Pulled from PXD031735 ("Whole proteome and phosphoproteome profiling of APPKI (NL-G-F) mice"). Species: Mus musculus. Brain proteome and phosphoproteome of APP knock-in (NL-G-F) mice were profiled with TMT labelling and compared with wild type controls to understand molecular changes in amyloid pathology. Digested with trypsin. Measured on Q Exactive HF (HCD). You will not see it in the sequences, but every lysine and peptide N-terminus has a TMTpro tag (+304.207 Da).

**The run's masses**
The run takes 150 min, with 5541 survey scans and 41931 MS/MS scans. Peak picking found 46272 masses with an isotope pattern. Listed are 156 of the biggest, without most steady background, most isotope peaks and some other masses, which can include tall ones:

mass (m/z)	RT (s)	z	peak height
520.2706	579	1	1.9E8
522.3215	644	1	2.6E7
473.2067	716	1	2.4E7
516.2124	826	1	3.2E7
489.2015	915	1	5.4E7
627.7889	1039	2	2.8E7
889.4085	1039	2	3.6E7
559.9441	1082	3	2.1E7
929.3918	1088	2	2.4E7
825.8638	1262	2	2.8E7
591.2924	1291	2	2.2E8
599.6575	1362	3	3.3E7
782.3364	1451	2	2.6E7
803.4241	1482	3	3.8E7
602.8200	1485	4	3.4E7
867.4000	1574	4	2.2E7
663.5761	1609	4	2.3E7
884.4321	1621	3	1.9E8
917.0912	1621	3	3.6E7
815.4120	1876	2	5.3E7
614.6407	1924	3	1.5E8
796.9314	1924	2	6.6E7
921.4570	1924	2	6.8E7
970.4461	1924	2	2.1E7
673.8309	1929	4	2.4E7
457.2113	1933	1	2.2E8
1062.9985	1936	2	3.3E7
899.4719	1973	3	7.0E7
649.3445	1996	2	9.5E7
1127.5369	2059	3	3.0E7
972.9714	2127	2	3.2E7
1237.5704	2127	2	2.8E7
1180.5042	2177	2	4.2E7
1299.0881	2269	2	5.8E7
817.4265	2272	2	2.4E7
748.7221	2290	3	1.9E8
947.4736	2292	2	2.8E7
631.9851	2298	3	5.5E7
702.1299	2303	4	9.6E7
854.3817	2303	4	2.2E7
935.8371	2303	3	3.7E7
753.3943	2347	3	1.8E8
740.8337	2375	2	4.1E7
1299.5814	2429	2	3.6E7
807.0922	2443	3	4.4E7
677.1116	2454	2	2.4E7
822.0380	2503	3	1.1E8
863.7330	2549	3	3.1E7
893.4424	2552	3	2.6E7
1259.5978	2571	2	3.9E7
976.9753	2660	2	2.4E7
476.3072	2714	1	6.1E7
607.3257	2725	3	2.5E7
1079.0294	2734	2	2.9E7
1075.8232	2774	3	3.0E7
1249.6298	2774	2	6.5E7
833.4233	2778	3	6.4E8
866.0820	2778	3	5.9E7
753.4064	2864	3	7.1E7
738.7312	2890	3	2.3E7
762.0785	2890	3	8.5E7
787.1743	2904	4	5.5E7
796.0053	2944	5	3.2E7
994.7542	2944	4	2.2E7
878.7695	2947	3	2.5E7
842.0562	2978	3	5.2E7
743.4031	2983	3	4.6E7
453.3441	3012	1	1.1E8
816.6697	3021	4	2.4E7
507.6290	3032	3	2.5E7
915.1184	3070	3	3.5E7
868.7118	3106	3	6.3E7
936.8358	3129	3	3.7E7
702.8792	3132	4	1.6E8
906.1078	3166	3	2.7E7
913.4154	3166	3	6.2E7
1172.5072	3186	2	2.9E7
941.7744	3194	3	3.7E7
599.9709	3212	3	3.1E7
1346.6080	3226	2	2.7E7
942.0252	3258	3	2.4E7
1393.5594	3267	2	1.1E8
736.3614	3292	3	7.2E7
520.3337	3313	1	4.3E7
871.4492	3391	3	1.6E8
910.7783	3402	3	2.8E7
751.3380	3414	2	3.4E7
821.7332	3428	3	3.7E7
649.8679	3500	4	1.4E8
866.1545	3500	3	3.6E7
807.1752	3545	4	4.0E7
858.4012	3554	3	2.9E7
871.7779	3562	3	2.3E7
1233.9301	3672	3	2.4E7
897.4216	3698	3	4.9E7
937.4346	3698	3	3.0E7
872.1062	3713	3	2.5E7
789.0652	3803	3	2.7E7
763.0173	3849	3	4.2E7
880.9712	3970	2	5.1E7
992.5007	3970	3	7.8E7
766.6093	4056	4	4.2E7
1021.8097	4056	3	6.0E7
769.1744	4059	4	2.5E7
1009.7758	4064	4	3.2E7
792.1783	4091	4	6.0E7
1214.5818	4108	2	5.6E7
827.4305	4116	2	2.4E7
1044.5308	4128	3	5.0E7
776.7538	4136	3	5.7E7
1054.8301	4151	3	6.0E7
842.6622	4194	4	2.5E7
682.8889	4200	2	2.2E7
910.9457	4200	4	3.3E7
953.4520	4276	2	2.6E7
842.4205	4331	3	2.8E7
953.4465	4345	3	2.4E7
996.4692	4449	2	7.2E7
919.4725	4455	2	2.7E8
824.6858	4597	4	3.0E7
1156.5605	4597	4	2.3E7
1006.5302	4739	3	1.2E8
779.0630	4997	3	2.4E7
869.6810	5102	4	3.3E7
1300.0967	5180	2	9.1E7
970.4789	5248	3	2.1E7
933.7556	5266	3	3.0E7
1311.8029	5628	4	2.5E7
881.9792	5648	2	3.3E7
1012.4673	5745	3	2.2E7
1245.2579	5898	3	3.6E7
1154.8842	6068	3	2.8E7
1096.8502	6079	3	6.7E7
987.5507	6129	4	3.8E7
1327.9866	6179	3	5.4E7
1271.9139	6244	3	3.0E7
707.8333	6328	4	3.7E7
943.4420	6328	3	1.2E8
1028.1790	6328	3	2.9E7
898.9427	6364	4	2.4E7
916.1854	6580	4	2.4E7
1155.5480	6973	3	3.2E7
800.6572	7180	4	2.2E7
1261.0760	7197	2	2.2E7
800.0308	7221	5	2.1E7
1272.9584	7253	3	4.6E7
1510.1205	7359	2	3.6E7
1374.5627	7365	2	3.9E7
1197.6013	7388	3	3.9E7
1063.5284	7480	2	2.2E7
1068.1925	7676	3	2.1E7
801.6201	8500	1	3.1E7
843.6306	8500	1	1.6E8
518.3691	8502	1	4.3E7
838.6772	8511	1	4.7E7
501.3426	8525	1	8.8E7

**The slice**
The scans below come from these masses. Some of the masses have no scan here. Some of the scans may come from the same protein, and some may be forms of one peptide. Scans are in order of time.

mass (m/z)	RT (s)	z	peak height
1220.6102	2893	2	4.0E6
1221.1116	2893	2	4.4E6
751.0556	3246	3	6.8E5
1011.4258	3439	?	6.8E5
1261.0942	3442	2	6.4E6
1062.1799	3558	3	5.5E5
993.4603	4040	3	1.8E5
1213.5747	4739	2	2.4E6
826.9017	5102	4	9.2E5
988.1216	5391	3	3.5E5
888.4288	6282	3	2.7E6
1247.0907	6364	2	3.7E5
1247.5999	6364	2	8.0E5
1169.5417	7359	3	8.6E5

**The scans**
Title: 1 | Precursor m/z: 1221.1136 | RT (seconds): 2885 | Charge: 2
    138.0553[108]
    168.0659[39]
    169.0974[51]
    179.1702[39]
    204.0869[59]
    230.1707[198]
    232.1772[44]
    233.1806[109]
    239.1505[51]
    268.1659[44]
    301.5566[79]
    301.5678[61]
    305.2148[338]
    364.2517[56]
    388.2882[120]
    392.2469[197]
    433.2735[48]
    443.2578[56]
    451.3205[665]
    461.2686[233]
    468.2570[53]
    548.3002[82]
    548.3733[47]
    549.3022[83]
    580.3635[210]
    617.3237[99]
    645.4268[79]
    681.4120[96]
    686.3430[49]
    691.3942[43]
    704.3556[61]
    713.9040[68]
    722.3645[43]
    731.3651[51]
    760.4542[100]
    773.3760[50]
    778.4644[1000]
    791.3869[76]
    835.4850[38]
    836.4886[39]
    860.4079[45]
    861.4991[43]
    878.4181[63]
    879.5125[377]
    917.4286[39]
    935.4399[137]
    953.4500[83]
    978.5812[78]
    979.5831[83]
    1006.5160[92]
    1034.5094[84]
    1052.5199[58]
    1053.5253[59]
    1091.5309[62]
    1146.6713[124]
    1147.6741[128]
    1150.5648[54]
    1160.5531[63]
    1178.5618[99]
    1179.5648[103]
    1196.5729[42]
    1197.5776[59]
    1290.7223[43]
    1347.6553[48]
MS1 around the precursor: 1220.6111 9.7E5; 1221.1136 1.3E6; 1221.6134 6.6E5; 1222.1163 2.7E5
Explained peaks:
y4	778.4644
y1	451.3205
y5	879.5125
whole tag	305.2148
b2-H3PO4	461.2686
y2	580.3635
b1	392.2469
y8 13C	1147.6741
y8	1146.6713
y4-H2O	760.4542
y3	681.4120
y6 13C	979.5831
b8-H3PO4	953.4500
b3-H3PO4 13C	549.3022
b3-H3PO4	548.3002
y6	978.5812
b9-H3PO4 13C	1053.5253
b11-H3PO4 13C	1197.5776
b9-H3PO4	1052.5199
a1	364.2517
int PA	169.0974
int PAV	268.1659
y10	1290.7223
b5-H3PO4	722.3645
y5-H2O	861.4991
b11-H3PO4	1196.5729
Peptide: SS[Phospho]SSSSSGVGSPAVTPTEK at M+1
Conf.: very weak, 30%
Other possibilities: SSS[Phospho]SSSSGVGSPAVTPTEK at M+1 - very weak, 20%; SSSSS[Phospho]SSGVGSPAVTPTEK at M+1 - very weak, 20%; SSSS[Phospho]SSSGVGSPAVTPTEK at M+1 - very weak, 15%

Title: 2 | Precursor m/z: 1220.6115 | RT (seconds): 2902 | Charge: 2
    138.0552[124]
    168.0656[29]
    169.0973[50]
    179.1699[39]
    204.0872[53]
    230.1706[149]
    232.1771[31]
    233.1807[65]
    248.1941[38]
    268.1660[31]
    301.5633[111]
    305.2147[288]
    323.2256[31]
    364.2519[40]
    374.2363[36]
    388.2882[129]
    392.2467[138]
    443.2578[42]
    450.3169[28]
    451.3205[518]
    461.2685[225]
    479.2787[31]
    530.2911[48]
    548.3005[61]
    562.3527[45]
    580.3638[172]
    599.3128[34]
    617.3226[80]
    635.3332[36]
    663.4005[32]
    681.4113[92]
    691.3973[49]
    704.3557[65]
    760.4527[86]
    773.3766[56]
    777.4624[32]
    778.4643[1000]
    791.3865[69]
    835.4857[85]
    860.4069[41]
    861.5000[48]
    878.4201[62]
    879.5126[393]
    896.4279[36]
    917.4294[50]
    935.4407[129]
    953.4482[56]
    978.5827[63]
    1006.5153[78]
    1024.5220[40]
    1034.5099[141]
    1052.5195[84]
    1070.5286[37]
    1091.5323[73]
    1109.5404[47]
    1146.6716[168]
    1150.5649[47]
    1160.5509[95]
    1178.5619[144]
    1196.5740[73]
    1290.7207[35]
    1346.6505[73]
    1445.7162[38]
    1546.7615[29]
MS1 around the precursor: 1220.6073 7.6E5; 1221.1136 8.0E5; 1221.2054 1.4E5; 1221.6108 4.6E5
Explained peaks:
y4	778.4643
y1	451.3205
y5	879.5126
whole tag	305.2147
b2-H2O	461.2685
y2	580.3638
y8	1146.6716
b1	392.2467
y3	681.4113
y4-H2O	760.4527
b9-H3PO4	1052.5195
b11-H3PO4	1196.5740
y6	978.5827
b3-H3PO4	548.3005
b8-H3PO4	953.4482
int PA	169.0973
y5-H2O	861.5000
b10-H3PO4	1109.5404
y2-H2O	562.3527
a1	364.2519
b7-H3PO4	896.4279
b4-H3PO4	635.3332
y10	1290.7207
y3-H2O	663.4005
int PAV	268.1660
b2	479.2787
Peptide: SSS[Phospho]SSSSGVGSPAVTPTEK
Conf.: very weak, 35%
Other possibilities: SSSS[Phospho]SSSGVGSPAVTPTEK - very weak, 20%; SSSSS[Phospho]SSGVGSPAVTPTEK - very weak, 15%; SSSSSS[Phospho]SGVGSPAVTPTEK - very weak, 10%

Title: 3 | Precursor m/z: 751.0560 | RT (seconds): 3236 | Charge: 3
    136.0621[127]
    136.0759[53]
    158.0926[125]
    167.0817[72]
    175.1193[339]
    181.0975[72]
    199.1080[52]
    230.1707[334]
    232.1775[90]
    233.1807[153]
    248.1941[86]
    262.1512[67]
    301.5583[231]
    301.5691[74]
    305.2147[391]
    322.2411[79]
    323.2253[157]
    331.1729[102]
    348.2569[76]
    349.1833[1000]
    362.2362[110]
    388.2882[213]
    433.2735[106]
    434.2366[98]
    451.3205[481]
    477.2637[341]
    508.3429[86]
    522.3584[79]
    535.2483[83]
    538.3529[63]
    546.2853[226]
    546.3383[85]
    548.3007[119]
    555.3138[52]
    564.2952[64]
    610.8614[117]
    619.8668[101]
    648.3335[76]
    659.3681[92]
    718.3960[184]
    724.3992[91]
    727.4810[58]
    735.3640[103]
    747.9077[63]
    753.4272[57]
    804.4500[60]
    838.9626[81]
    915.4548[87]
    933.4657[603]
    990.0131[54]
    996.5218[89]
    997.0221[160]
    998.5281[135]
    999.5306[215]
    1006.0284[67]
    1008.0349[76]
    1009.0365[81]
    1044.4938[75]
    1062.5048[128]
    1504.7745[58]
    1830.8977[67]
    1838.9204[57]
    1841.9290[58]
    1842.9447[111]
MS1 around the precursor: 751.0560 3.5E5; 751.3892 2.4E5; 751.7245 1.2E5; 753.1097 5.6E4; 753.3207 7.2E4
Explained peaks:
y3	349.1833
y9	933.4657
whole tag	305.2147
b2	477.2637
y1	175.1193
b3-H3PO4	546.2853
precursor-H3PO4+++	718.3960
y10	1062.5048
y1-NH3	158.0926
b6-H3PO4++	610.8614
b1	362.2362
y7	735.3640
y3-H2O	331.1729
b4-H3PO4	659.3681
y9-H2O	915.4548
b5-H3PO4++	546.3383
y5	535.2483
y13-H3PO4++	838.9626
y6	648.3335
y10-H2O	1044.4938
int PT-H2O	181.0975
y2	262.1512
y11++	747.9077
y12++	804.4500
b9-H3PO4++	753.4272
int PT	199.1080
Peptide: GDS[Phospho]LKEPTSIADSSR
Conf.: very strong, 99%

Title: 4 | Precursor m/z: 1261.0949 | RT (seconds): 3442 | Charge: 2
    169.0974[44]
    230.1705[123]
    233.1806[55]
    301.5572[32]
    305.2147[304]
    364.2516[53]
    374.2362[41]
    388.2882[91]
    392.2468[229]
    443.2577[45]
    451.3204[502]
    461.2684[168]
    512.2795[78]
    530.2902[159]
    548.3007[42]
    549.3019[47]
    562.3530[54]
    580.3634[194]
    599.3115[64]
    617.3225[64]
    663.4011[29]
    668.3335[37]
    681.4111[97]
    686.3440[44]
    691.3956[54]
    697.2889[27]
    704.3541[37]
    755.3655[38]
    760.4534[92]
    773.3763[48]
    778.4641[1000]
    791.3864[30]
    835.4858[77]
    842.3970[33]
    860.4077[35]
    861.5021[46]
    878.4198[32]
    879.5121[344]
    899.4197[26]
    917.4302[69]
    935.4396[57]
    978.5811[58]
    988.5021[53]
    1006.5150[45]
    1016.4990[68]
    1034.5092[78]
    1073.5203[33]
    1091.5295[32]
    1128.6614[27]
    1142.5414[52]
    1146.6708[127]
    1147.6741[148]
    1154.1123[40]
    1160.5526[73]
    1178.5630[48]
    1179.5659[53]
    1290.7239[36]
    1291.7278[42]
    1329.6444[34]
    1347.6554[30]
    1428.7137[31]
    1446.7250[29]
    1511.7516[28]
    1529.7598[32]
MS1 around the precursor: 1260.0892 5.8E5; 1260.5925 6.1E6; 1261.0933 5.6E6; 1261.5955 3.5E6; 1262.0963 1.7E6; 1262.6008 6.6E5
Explained peaks:
y4	778.4641
y1	451.3204
y5	879.5121
whole tag	305.2147
b1	392.2468
y2	580.3634
b2-H3PO4	461.2684
y8 13C	1147.6741
y8	1146.6708
y3	681.4111
y4-H2O	760.4534
y6	978.5811
y2-H2O	562.3530
a1	364.2516
b3-H3PO4 13C	549.3019
y5-H2O	861.5021
int PA	169.0974
y10 13C	1291.7278
b3-H3PO4	548.3007
y10	1290.7239
y3-H2O	663.4011
y8-H2O	1128.6614
Peptide: SS[Phospho]SSSSS[Phospho]GVGSPAVTPTEK at M+1
Conf.: very weak, 10%
Other possibilities: SS[Phospho]SSSS[Phospho]SGVGSPAVTPTEK at M+1 - very weak, 10%; SS[Phospho]SS[Phospho]SSSGVGSPAVTPTEK at M+1 - very weak, 10%; SS[Phospho]SSS[Phospho]SSGVGSPAVTPTEK at M+1 - very weak, 10%

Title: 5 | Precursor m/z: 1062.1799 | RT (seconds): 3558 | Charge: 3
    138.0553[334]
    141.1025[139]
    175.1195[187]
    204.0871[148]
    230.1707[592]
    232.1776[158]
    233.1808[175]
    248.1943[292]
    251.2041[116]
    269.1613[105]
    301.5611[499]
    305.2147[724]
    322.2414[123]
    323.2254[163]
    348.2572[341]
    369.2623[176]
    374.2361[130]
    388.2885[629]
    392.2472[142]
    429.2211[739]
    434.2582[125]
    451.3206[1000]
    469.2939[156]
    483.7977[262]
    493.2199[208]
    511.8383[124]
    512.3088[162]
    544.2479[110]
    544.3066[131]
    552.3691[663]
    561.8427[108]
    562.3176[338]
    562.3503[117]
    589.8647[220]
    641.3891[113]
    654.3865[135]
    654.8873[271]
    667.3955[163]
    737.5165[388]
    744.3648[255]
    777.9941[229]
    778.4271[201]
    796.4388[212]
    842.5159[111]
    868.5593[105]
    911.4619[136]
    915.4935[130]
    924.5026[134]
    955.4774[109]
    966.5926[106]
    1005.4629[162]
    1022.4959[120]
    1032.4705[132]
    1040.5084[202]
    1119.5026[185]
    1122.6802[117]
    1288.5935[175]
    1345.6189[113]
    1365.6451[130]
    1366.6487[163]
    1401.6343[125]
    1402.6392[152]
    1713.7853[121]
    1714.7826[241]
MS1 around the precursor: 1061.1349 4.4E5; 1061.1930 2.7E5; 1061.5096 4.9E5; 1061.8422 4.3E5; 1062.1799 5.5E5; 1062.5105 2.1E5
Explained peaks: no assignments
Peptide: none found

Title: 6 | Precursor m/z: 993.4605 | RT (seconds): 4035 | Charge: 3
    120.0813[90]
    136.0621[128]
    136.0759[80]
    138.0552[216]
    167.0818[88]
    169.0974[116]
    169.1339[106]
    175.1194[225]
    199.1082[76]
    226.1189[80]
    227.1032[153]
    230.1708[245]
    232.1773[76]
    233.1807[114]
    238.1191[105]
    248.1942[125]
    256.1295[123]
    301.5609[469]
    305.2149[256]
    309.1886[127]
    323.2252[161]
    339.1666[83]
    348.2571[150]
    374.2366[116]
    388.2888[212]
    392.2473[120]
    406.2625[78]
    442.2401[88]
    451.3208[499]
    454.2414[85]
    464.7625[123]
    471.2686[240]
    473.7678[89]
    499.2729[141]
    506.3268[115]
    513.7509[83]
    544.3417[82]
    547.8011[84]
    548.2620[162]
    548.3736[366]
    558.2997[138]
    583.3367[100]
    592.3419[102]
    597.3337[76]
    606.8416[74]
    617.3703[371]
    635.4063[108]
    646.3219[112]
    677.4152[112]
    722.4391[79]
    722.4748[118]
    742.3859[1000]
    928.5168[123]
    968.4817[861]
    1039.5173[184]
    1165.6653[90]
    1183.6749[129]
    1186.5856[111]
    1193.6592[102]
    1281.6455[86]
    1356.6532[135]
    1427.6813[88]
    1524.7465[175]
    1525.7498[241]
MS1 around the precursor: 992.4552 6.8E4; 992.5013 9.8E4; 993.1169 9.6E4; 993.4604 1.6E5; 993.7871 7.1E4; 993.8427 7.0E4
Explained peaks:
y8	742.3859
y10	968.4817
b3-H3PO4	617.3703
whole tag	305.2149
y16-CH4SO 13C	1525.7498
y5	471.2686
y1	175.1194
y11	1039.5173
y16-CH4SO	1524.7465
b7-H3PO4++	548.2620
y6	558.2997
y14-CH4SO	1356.6532
b3-H3PO4++	309.1886
int PAS	256.1295
b6-H3PO4++	464.7625
b6-H3PO4	928.5168
b1	392.2473
b9-H3PO4++	646.3219
y12	1186.5856
int PAS-H2O	238.1191
imm(F)	120.0813
y5-NH3	454.2414
b6++	513.7509
int PGA	226.1189
Peptide: SRS[Phospho]PVDS[Phospho]PVPASM[Oxidation]FAPEPSSPGAAR at M+1
Conf.: strong, 95%

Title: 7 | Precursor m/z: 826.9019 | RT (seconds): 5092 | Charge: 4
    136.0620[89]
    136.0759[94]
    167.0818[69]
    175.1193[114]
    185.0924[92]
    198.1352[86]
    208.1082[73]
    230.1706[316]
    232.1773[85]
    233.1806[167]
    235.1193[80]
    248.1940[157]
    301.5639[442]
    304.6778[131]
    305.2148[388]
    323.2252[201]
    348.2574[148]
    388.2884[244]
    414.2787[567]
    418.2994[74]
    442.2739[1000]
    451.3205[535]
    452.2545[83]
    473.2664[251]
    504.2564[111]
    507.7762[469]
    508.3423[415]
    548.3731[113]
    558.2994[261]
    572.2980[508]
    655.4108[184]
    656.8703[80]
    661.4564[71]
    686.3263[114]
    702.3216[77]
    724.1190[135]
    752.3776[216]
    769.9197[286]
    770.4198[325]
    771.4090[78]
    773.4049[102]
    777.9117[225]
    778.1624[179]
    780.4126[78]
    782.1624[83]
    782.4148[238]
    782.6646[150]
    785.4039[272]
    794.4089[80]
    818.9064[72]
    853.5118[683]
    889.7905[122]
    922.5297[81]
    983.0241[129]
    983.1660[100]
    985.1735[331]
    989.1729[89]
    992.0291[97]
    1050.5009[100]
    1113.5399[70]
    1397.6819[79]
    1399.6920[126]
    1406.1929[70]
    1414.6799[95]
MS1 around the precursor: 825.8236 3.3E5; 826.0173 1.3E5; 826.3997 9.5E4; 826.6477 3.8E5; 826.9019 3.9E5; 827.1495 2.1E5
Explained peaks:
b1	442.2739
y5	853.5118
a1	414.2787
y1	451.3205
b7-H3PO4++	572.2980
b6-H3PO4++	507.7762
y2	508.3423
whole tag	305.2148
y11-H3PO4++ 13C	770.4198
y11-H3PO4++	769.9197
b11-H3PO4++	785.4039
b5++	473.2664
y3	655.4108
b3-H2O++	304.6778
y15-H3PO4++	983.0241
int PSYR	504.2564
imm(Y)	136.0759
int PS	185.0924
y6-H3PO4	922.5297
y9-H3PO4++	656.8703
b4-H2O	771.4090
y11++	818.9064
int PS-H2O	167.0818
Peptide: HPSYRS[Phospho]EPSLEPESFRS[Phospho]PTFGK at M+1
Conf.: strong, 90%
Other possibilities: HPSYRS[Phospho]EPSLEPES[Phospho]FRSPTFGK at M+1 - very weak, 5%

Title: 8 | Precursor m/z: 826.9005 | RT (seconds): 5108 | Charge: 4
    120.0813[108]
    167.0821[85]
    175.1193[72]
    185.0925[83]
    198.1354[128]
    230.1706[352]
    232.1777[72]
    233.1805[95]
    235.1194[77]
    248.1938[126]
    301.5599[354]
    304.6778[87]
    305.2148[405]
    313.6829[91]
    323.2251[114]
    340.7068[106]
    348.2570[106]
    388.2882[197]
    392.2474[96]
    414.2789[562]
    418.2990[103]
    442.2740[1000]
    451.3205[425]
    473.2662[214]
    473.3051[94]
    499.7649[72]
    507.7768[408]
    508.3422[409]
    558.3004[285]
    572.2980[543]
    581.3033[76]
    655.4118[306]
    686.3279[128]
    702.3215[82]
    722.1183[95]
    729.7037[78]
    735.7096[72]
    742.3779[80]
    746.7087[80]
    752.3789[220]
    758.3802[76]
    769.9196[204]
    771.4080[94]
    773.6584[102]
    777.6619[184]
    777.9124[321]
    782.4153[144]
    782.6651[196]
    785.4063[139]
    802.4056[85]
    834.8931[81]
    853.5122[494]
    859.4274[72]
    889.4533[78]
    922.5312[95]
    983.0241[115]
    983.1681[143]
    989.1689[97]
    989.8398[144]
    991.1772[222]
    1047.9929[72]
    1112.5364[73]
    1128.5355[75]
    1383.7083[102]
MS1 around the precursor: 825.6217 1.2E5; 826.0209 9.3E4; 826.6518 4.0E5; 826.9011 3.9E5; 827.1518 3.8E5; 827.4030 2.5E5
Explained peaks:
b1	442.2740
a1	414.2789
b7-H3PO4++	572.2980
y5	853.5122
y1	451.3205
y2	508.3422
b6-H3PO4++	507.7768
whole tag	305.2148
y3	655.4118
b5++	473.2662
y11-H3PO4++	769.9196
b11-H3PO4++	785.4063
y15-H3PO4++	983.0241
imm(F)	120.0813
y6-H3PO4	922.5312
b4-H2O	771.4080
b3++	313.6829
b3-H2O++	304.6778
int PS-H2O	167.0821
int PS	185.0925
Peptide: HPSYRS[Phospho]EPSLEPESFRS[Phospho]PTFGK at M+1
Conf.: strong, 90%
Other possibilities: HPSYRS[Phospho]EPSLEPES[Phospho]FRSPTFGK at M+1 - very weak, 5%

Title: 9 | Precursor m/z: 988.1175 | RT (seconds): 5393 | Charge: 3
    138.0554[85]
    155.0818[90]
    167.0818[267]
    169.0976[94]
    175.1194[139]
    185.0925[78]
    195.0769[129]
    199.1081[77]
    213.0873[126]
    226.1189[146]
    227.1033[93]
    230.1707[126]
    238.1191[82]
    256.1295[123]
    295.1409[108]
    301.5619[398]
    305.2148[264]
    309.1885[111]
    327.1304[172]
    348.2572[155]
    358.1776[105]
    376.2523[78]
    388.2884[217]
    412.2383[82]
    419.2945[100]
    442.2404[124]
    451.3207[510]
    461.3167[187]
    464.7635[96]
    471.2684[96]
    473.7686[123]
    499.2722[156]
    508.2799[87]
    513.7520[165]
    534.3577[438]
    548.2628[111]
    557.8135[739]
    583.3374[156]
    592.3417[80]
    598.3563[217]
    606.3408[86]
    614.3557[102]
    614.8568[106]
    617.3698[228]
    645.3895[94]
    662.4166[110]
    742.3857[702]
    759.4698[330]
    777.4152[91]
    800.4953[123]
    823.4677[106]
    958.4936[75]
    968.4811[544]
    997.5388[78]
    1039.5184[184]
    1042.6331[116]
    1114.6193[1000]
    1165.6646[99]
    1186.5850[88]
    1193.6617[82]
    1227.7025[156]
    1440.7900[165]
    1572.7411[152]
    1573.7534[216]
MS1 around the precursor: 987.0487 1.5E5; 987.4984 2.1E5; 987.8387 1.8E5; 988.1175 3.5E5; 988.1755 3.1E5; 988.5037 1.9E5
Explained peaks:
y8	742.3857
y10	968.4811
whole tag	305.2148
b3-H3PO4	617.3698
y16 13C	1573.7534
y11	1039.5184
b6++	513.7520
y16	1572.7411
int PGA	226.1189
y1	175.1194
int PAS	256.1295
b3-H3PO4++	309.1885
b7-H3PO4++	548.2628
b3++	358.1776
y5	471.2684
b6-H3PO4++	464.7635
y12	1186.5850
int PAS-H2O	238.1191
Peptide: SRS[Phospho]PVDS[Phospho]PVPASMFAPEPSSPGAAR at M+1
Conf.: weak, 55%
Other possibilities: SRS[Phospho]PVDSPVPAS[Phospho]MFAPEPSSPGAAR at M+1 - very weak, 15%; S[Phospho]RSPVDS[Phospho]PVPASMFAPEPSSPGAAR at M+1 - very weak, 10%

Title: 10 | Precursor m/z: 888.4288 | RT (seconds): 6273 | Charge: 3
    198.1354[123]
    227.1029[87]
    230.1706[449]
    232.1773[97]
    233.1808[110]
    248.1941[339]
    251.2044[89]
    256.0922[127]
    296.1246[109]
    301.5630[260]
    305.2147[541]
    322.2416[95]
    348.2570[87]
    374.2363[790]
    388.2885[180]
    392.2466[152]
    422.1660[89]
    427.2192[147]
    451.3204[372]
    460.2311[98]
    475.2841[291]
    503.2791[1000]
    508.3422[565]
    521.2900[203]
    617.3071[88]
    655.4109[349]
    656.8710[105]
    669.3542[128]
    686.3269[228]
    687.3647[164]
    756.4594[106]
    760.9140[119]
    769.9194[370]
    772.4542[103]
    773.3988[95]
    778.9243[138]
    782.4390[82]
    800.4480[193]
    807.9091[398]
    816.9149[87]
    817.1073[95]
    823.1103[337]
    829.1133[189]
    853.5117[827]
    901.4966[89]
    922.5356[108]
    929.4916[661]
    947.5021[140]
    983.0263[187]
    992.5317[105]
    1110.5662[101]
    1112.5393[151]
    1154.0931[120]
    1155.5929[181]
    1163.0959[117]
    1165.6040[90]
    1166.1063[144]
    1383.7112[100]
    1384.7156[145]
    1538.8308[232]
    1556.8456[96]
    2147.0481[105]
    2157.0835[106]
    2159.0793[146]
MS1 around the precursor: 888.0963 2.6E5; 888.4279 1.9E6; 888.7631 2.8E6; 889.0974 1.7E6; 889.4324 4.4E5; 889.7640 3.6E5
Explained peaks:
b2-H2O	503.2791
y5	853.5117
b6-H3PO4	929.4916
y2	508.3422
whole tag	305.2147
y1	451.3204
y11-H3PO4++	769.9194
y3	655.4109
y11-H3PO4	1538.8308
b2	521.2900
b5-H3PO4	800.4480
b8-H3PO4	1155.5929
b4-H3PO4	687.3647
b1	392.2466
y6-H3PO4	922.5356
y4	756.4594
y9-H3PO4++	656.8710
b11-H3PO4++	773.3988
int PESFR	617.3071
int EP	227.1029
Peptide: SEPS[Phospho]LEPESFRS[Phospho]PTFGK
Conf.: strong, 90%

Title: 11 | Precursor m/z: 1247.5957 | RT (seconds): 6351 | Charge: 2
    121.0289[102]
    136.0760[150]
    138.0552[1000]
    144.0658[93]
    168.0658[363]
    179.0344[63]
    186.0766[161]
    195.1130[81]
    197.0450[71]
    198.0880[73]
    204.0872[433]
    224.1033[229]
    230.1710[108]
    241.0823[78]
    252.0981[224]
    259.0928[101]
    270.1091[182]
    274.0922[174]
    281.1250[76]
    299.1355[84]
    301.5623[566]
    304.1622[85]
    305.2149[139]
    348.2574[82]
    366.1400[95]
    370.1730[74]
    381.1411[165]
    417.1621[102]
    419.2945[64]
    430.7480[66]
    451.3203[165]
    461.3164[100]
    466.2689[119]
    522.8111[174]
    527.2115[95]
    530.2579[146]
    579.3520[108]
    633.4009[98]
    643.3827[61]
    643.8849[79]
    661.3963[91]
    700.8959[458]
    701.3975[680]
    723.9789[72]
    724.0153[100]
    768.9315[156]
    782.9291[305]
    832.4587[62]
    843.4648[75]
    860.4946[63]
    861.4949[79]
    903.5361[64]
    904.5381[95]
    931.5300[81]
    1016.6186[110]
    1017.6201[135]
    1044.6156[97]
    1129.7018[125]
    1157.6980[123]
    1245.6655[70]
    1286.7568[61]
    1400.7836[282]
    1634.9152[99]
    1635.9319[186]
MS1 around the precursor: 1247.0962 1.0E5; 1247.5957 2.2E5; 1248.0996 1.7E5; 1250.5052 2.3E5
Explained peaks:
b10++ 13C	701.3975
b10++	700.8959
b10	1400.7836
imm(Y)	136.0760
whole tag	305.2149
a7 13C	1017.6201
a8	1129.7018
b8	1157.6980
a7	1016.6186
y4-H2O	417.1621
y2-H2O	259.0928
b1	461.3164
a3	633.4009
b7	1044.6156
a6 13C	904.5381
b3	661.3963
b6	931.5300
b9++ 13C	643.8849
b5 13C	861.4949
b5-NH3	843.4648
a6	903.5361
b5	860.4946
b9++	643.3827
Peptide: RAEAQALLQDYVS[Phospho]TQSAEE at M+1
Conf.: weak, 40%
Other possibilities: RAEAQALLQDYVSTQS[Phospho]AEE at M+1 - very weak, 30%; RAEAQALLQDYVST[Phospho]QSAEE at M+1 - very weak, 15%

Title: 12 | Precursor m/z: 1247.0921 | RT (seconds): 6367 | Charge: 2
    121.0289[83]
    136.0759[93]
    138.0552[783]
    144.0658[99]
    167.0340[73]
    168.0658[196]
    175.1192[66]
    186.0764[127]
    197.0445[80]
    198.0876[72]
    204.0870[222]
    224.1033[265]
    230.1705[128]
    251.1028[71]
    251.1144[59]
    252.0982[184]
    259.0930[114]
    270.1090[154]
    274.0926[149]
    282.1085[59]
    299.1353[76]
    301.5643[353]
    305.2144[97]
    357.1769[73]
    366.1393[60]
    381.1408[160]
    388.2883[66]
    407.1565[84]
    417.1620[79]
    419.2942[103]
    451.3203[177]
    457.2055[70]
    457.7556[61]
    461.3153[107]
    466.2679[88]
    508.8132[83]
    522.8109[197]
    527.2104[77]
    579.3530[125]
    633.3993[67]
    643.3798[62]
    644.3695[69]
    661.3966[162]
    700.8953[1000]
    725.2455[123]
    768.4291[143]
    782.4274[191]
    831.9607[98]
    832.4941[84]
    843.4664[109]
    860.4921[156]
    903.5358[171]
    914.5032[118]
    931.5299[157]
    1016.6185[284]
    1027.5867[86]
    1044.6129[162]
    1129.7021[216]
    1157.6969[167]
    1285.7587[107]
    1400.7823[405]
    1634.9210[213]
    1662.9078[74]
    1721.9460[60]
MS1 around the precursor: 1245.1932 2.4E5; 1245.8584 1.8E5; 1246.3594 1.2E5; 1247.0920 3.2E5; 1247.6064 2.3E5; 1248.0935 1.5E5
Explained peaks:
b10++	700.8953
b10	1400.7823
a7	1016.6185
a8	1129.7021
a12	1634.9210
b11++	782.4274
a6	903.5358
b8	1157.6969
b7	1044.6129
b3	661.3966
b6	931.5299
b5	860.4921
b6-NH3	914.5032
y2-H2O	259.0930
b5-NH3	843.4664
b9	1285.7587
b1	461.3153
b12++	831.9607
whole tag	305.2144
imm(Y)	136.0759
b7-NH3	1027.5867
a5	832.4941
int QDY	407.1565
y4-H3PO4	417.1620
b12	1662.9078
int LQD	357.1769
b3-NH3	644.3695
a3	633.3993
b9++	643.3798
Peptide: RAEAQALLQDYVSTQS[Phospho]AEE
Conf.: weak, 55%
Other possibilities: RAEAQALLQDYVS[Phospho]TQSAEE - very weak, 25%; RAEAQALLQDYVST[Phospho]QSAEE - very weak, 15%

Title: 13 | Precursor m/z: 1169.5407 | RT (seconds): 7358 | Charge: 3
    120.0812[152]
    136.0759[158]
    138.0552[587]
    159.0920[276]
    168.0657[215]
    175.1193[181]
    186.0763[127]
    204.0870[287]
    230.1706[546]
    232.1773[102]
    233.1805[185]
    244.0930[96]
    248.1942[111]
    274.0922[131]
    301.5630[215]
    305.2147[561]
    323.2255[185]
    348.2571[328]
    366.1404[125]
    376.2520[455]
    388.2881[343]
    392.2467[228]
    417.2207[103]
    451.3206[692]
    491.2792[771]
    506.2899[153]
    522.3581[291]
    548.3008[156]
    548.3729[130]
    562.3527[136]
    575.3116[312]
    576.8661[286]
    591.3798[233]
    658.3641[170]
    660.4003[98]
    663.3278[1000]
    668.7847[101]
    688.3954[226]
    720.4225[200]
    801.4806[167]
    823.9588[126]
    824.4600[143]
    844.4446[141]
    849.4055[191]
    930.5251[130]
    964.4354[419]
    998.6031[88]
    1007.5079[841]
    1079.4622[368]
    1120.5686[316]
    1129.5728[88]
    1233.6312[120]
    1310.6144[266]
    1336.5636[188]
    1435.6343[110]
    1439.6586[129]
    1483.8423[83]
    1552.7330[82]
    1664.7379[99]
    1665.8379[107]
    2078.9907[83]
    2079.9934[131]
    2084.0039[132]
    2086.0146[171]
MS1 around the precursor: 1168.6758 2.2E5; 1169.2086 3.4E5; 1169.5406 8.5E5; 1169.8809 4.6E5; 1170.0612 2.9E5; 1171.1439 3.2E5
Explained peaks:
b4	663.3278
b2	491.2792
y1	451.3206
whole tag	305.2147
b1	376.2520
b6	964.4354
b7	1079.4622
a1	348.2571
y2	522.3581
y5-H3PO4++	576.8661
imm(W)	159.0920
y3-H3PO4	591.3798
y4-H3PO4	720.4225
b5	849.4055
b9	1336.5636
imm(Y)	136.0759
b3	548.3008
imm(F)	120.0812
int KE	562.3527
b10	1435.6343
int DQ	244.0930
Peptide: ADGDWDDQEVLDYFS[Phospho]DKES[Phospho]AK at M+1
Conf.: moderate, 65%
Other possibilities: ADGDWDDQEVLDY[Phospho]FSDKES[Phospho]AK at M+1 - very weak, 35%

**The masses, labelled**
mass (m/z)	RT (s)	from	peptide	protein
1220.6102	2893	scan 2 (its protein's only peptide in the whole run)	SSS[Phospho]SSSSGVGSPAVTPTEK (site uncertain)	Srgap3 (rests on one peptide)
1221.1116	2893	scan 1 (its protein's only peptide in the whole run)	SS[Phospho]SSSSSGVGSPAVTPTEK at M+1 (only a guess)	Srgap3, if the peptide is right (rests on one peptide)
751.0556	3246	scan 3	GDS[Phospho]LKEPTSIADSSR	Zdhhc5
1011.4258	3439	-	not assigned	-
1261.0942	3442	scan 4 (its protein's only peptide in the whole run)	SS[Phospho]SSSSS[Phospho]GVGSPAVTPTEK at M+1 (only a guess)	Srgap3, if the peptide is right (rests on one peptide)
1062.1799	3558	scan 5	not assigned	-
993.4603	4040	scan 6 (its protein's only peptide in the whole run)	SRS[Phospho]PVDS[Phospho]PVPASM[Oxidation]FAPEPSSPGAAR at M+1	Gtpbp1 (rests on one peptide)
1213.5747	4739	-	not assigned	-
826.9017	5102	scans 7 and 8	HPSYRS[Phospho]EPSLEPESFRS[Phospho]PTFGK at M+1 (site uncertain)	Zdhhc5
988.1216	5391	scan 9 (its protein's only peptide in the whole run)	SRS[Phospho]PVDS[Phospho]PVPASMFAPEPSSPGAAR at M+1 (site uncertain)	Gtpbp1 (rests on one peptide)
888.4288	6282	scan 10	SEPS[Phospho]LEPESFRS[Phospho]PTFGK	Zdhhc5
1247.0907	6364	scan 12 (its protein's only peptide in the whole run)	RAEAQALLQDYVSTQS[Phospho]AEE (site uncertain)	Aarsd1 (rests on one peptide)
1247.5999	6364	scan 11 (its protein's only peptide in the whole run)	RAEAQALLQDYVS[Phospho]TQSAEE at M+1 (site uncertain)	Aarsd1 (rests on one peptide)
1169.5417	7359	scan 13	ADGDWDDQEVLDYFS[Phospho]DKES[Phospho]AK at M+1 (site uncertain)	Bclaf1

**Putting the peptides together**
- Scans 3, 7, 8 and 10: 3 peptides of Palmitoyltransferase ZDHHC5 (Zdhhc5, Q8VDZ4). These scans cover residues 378-414 of its 715 residues.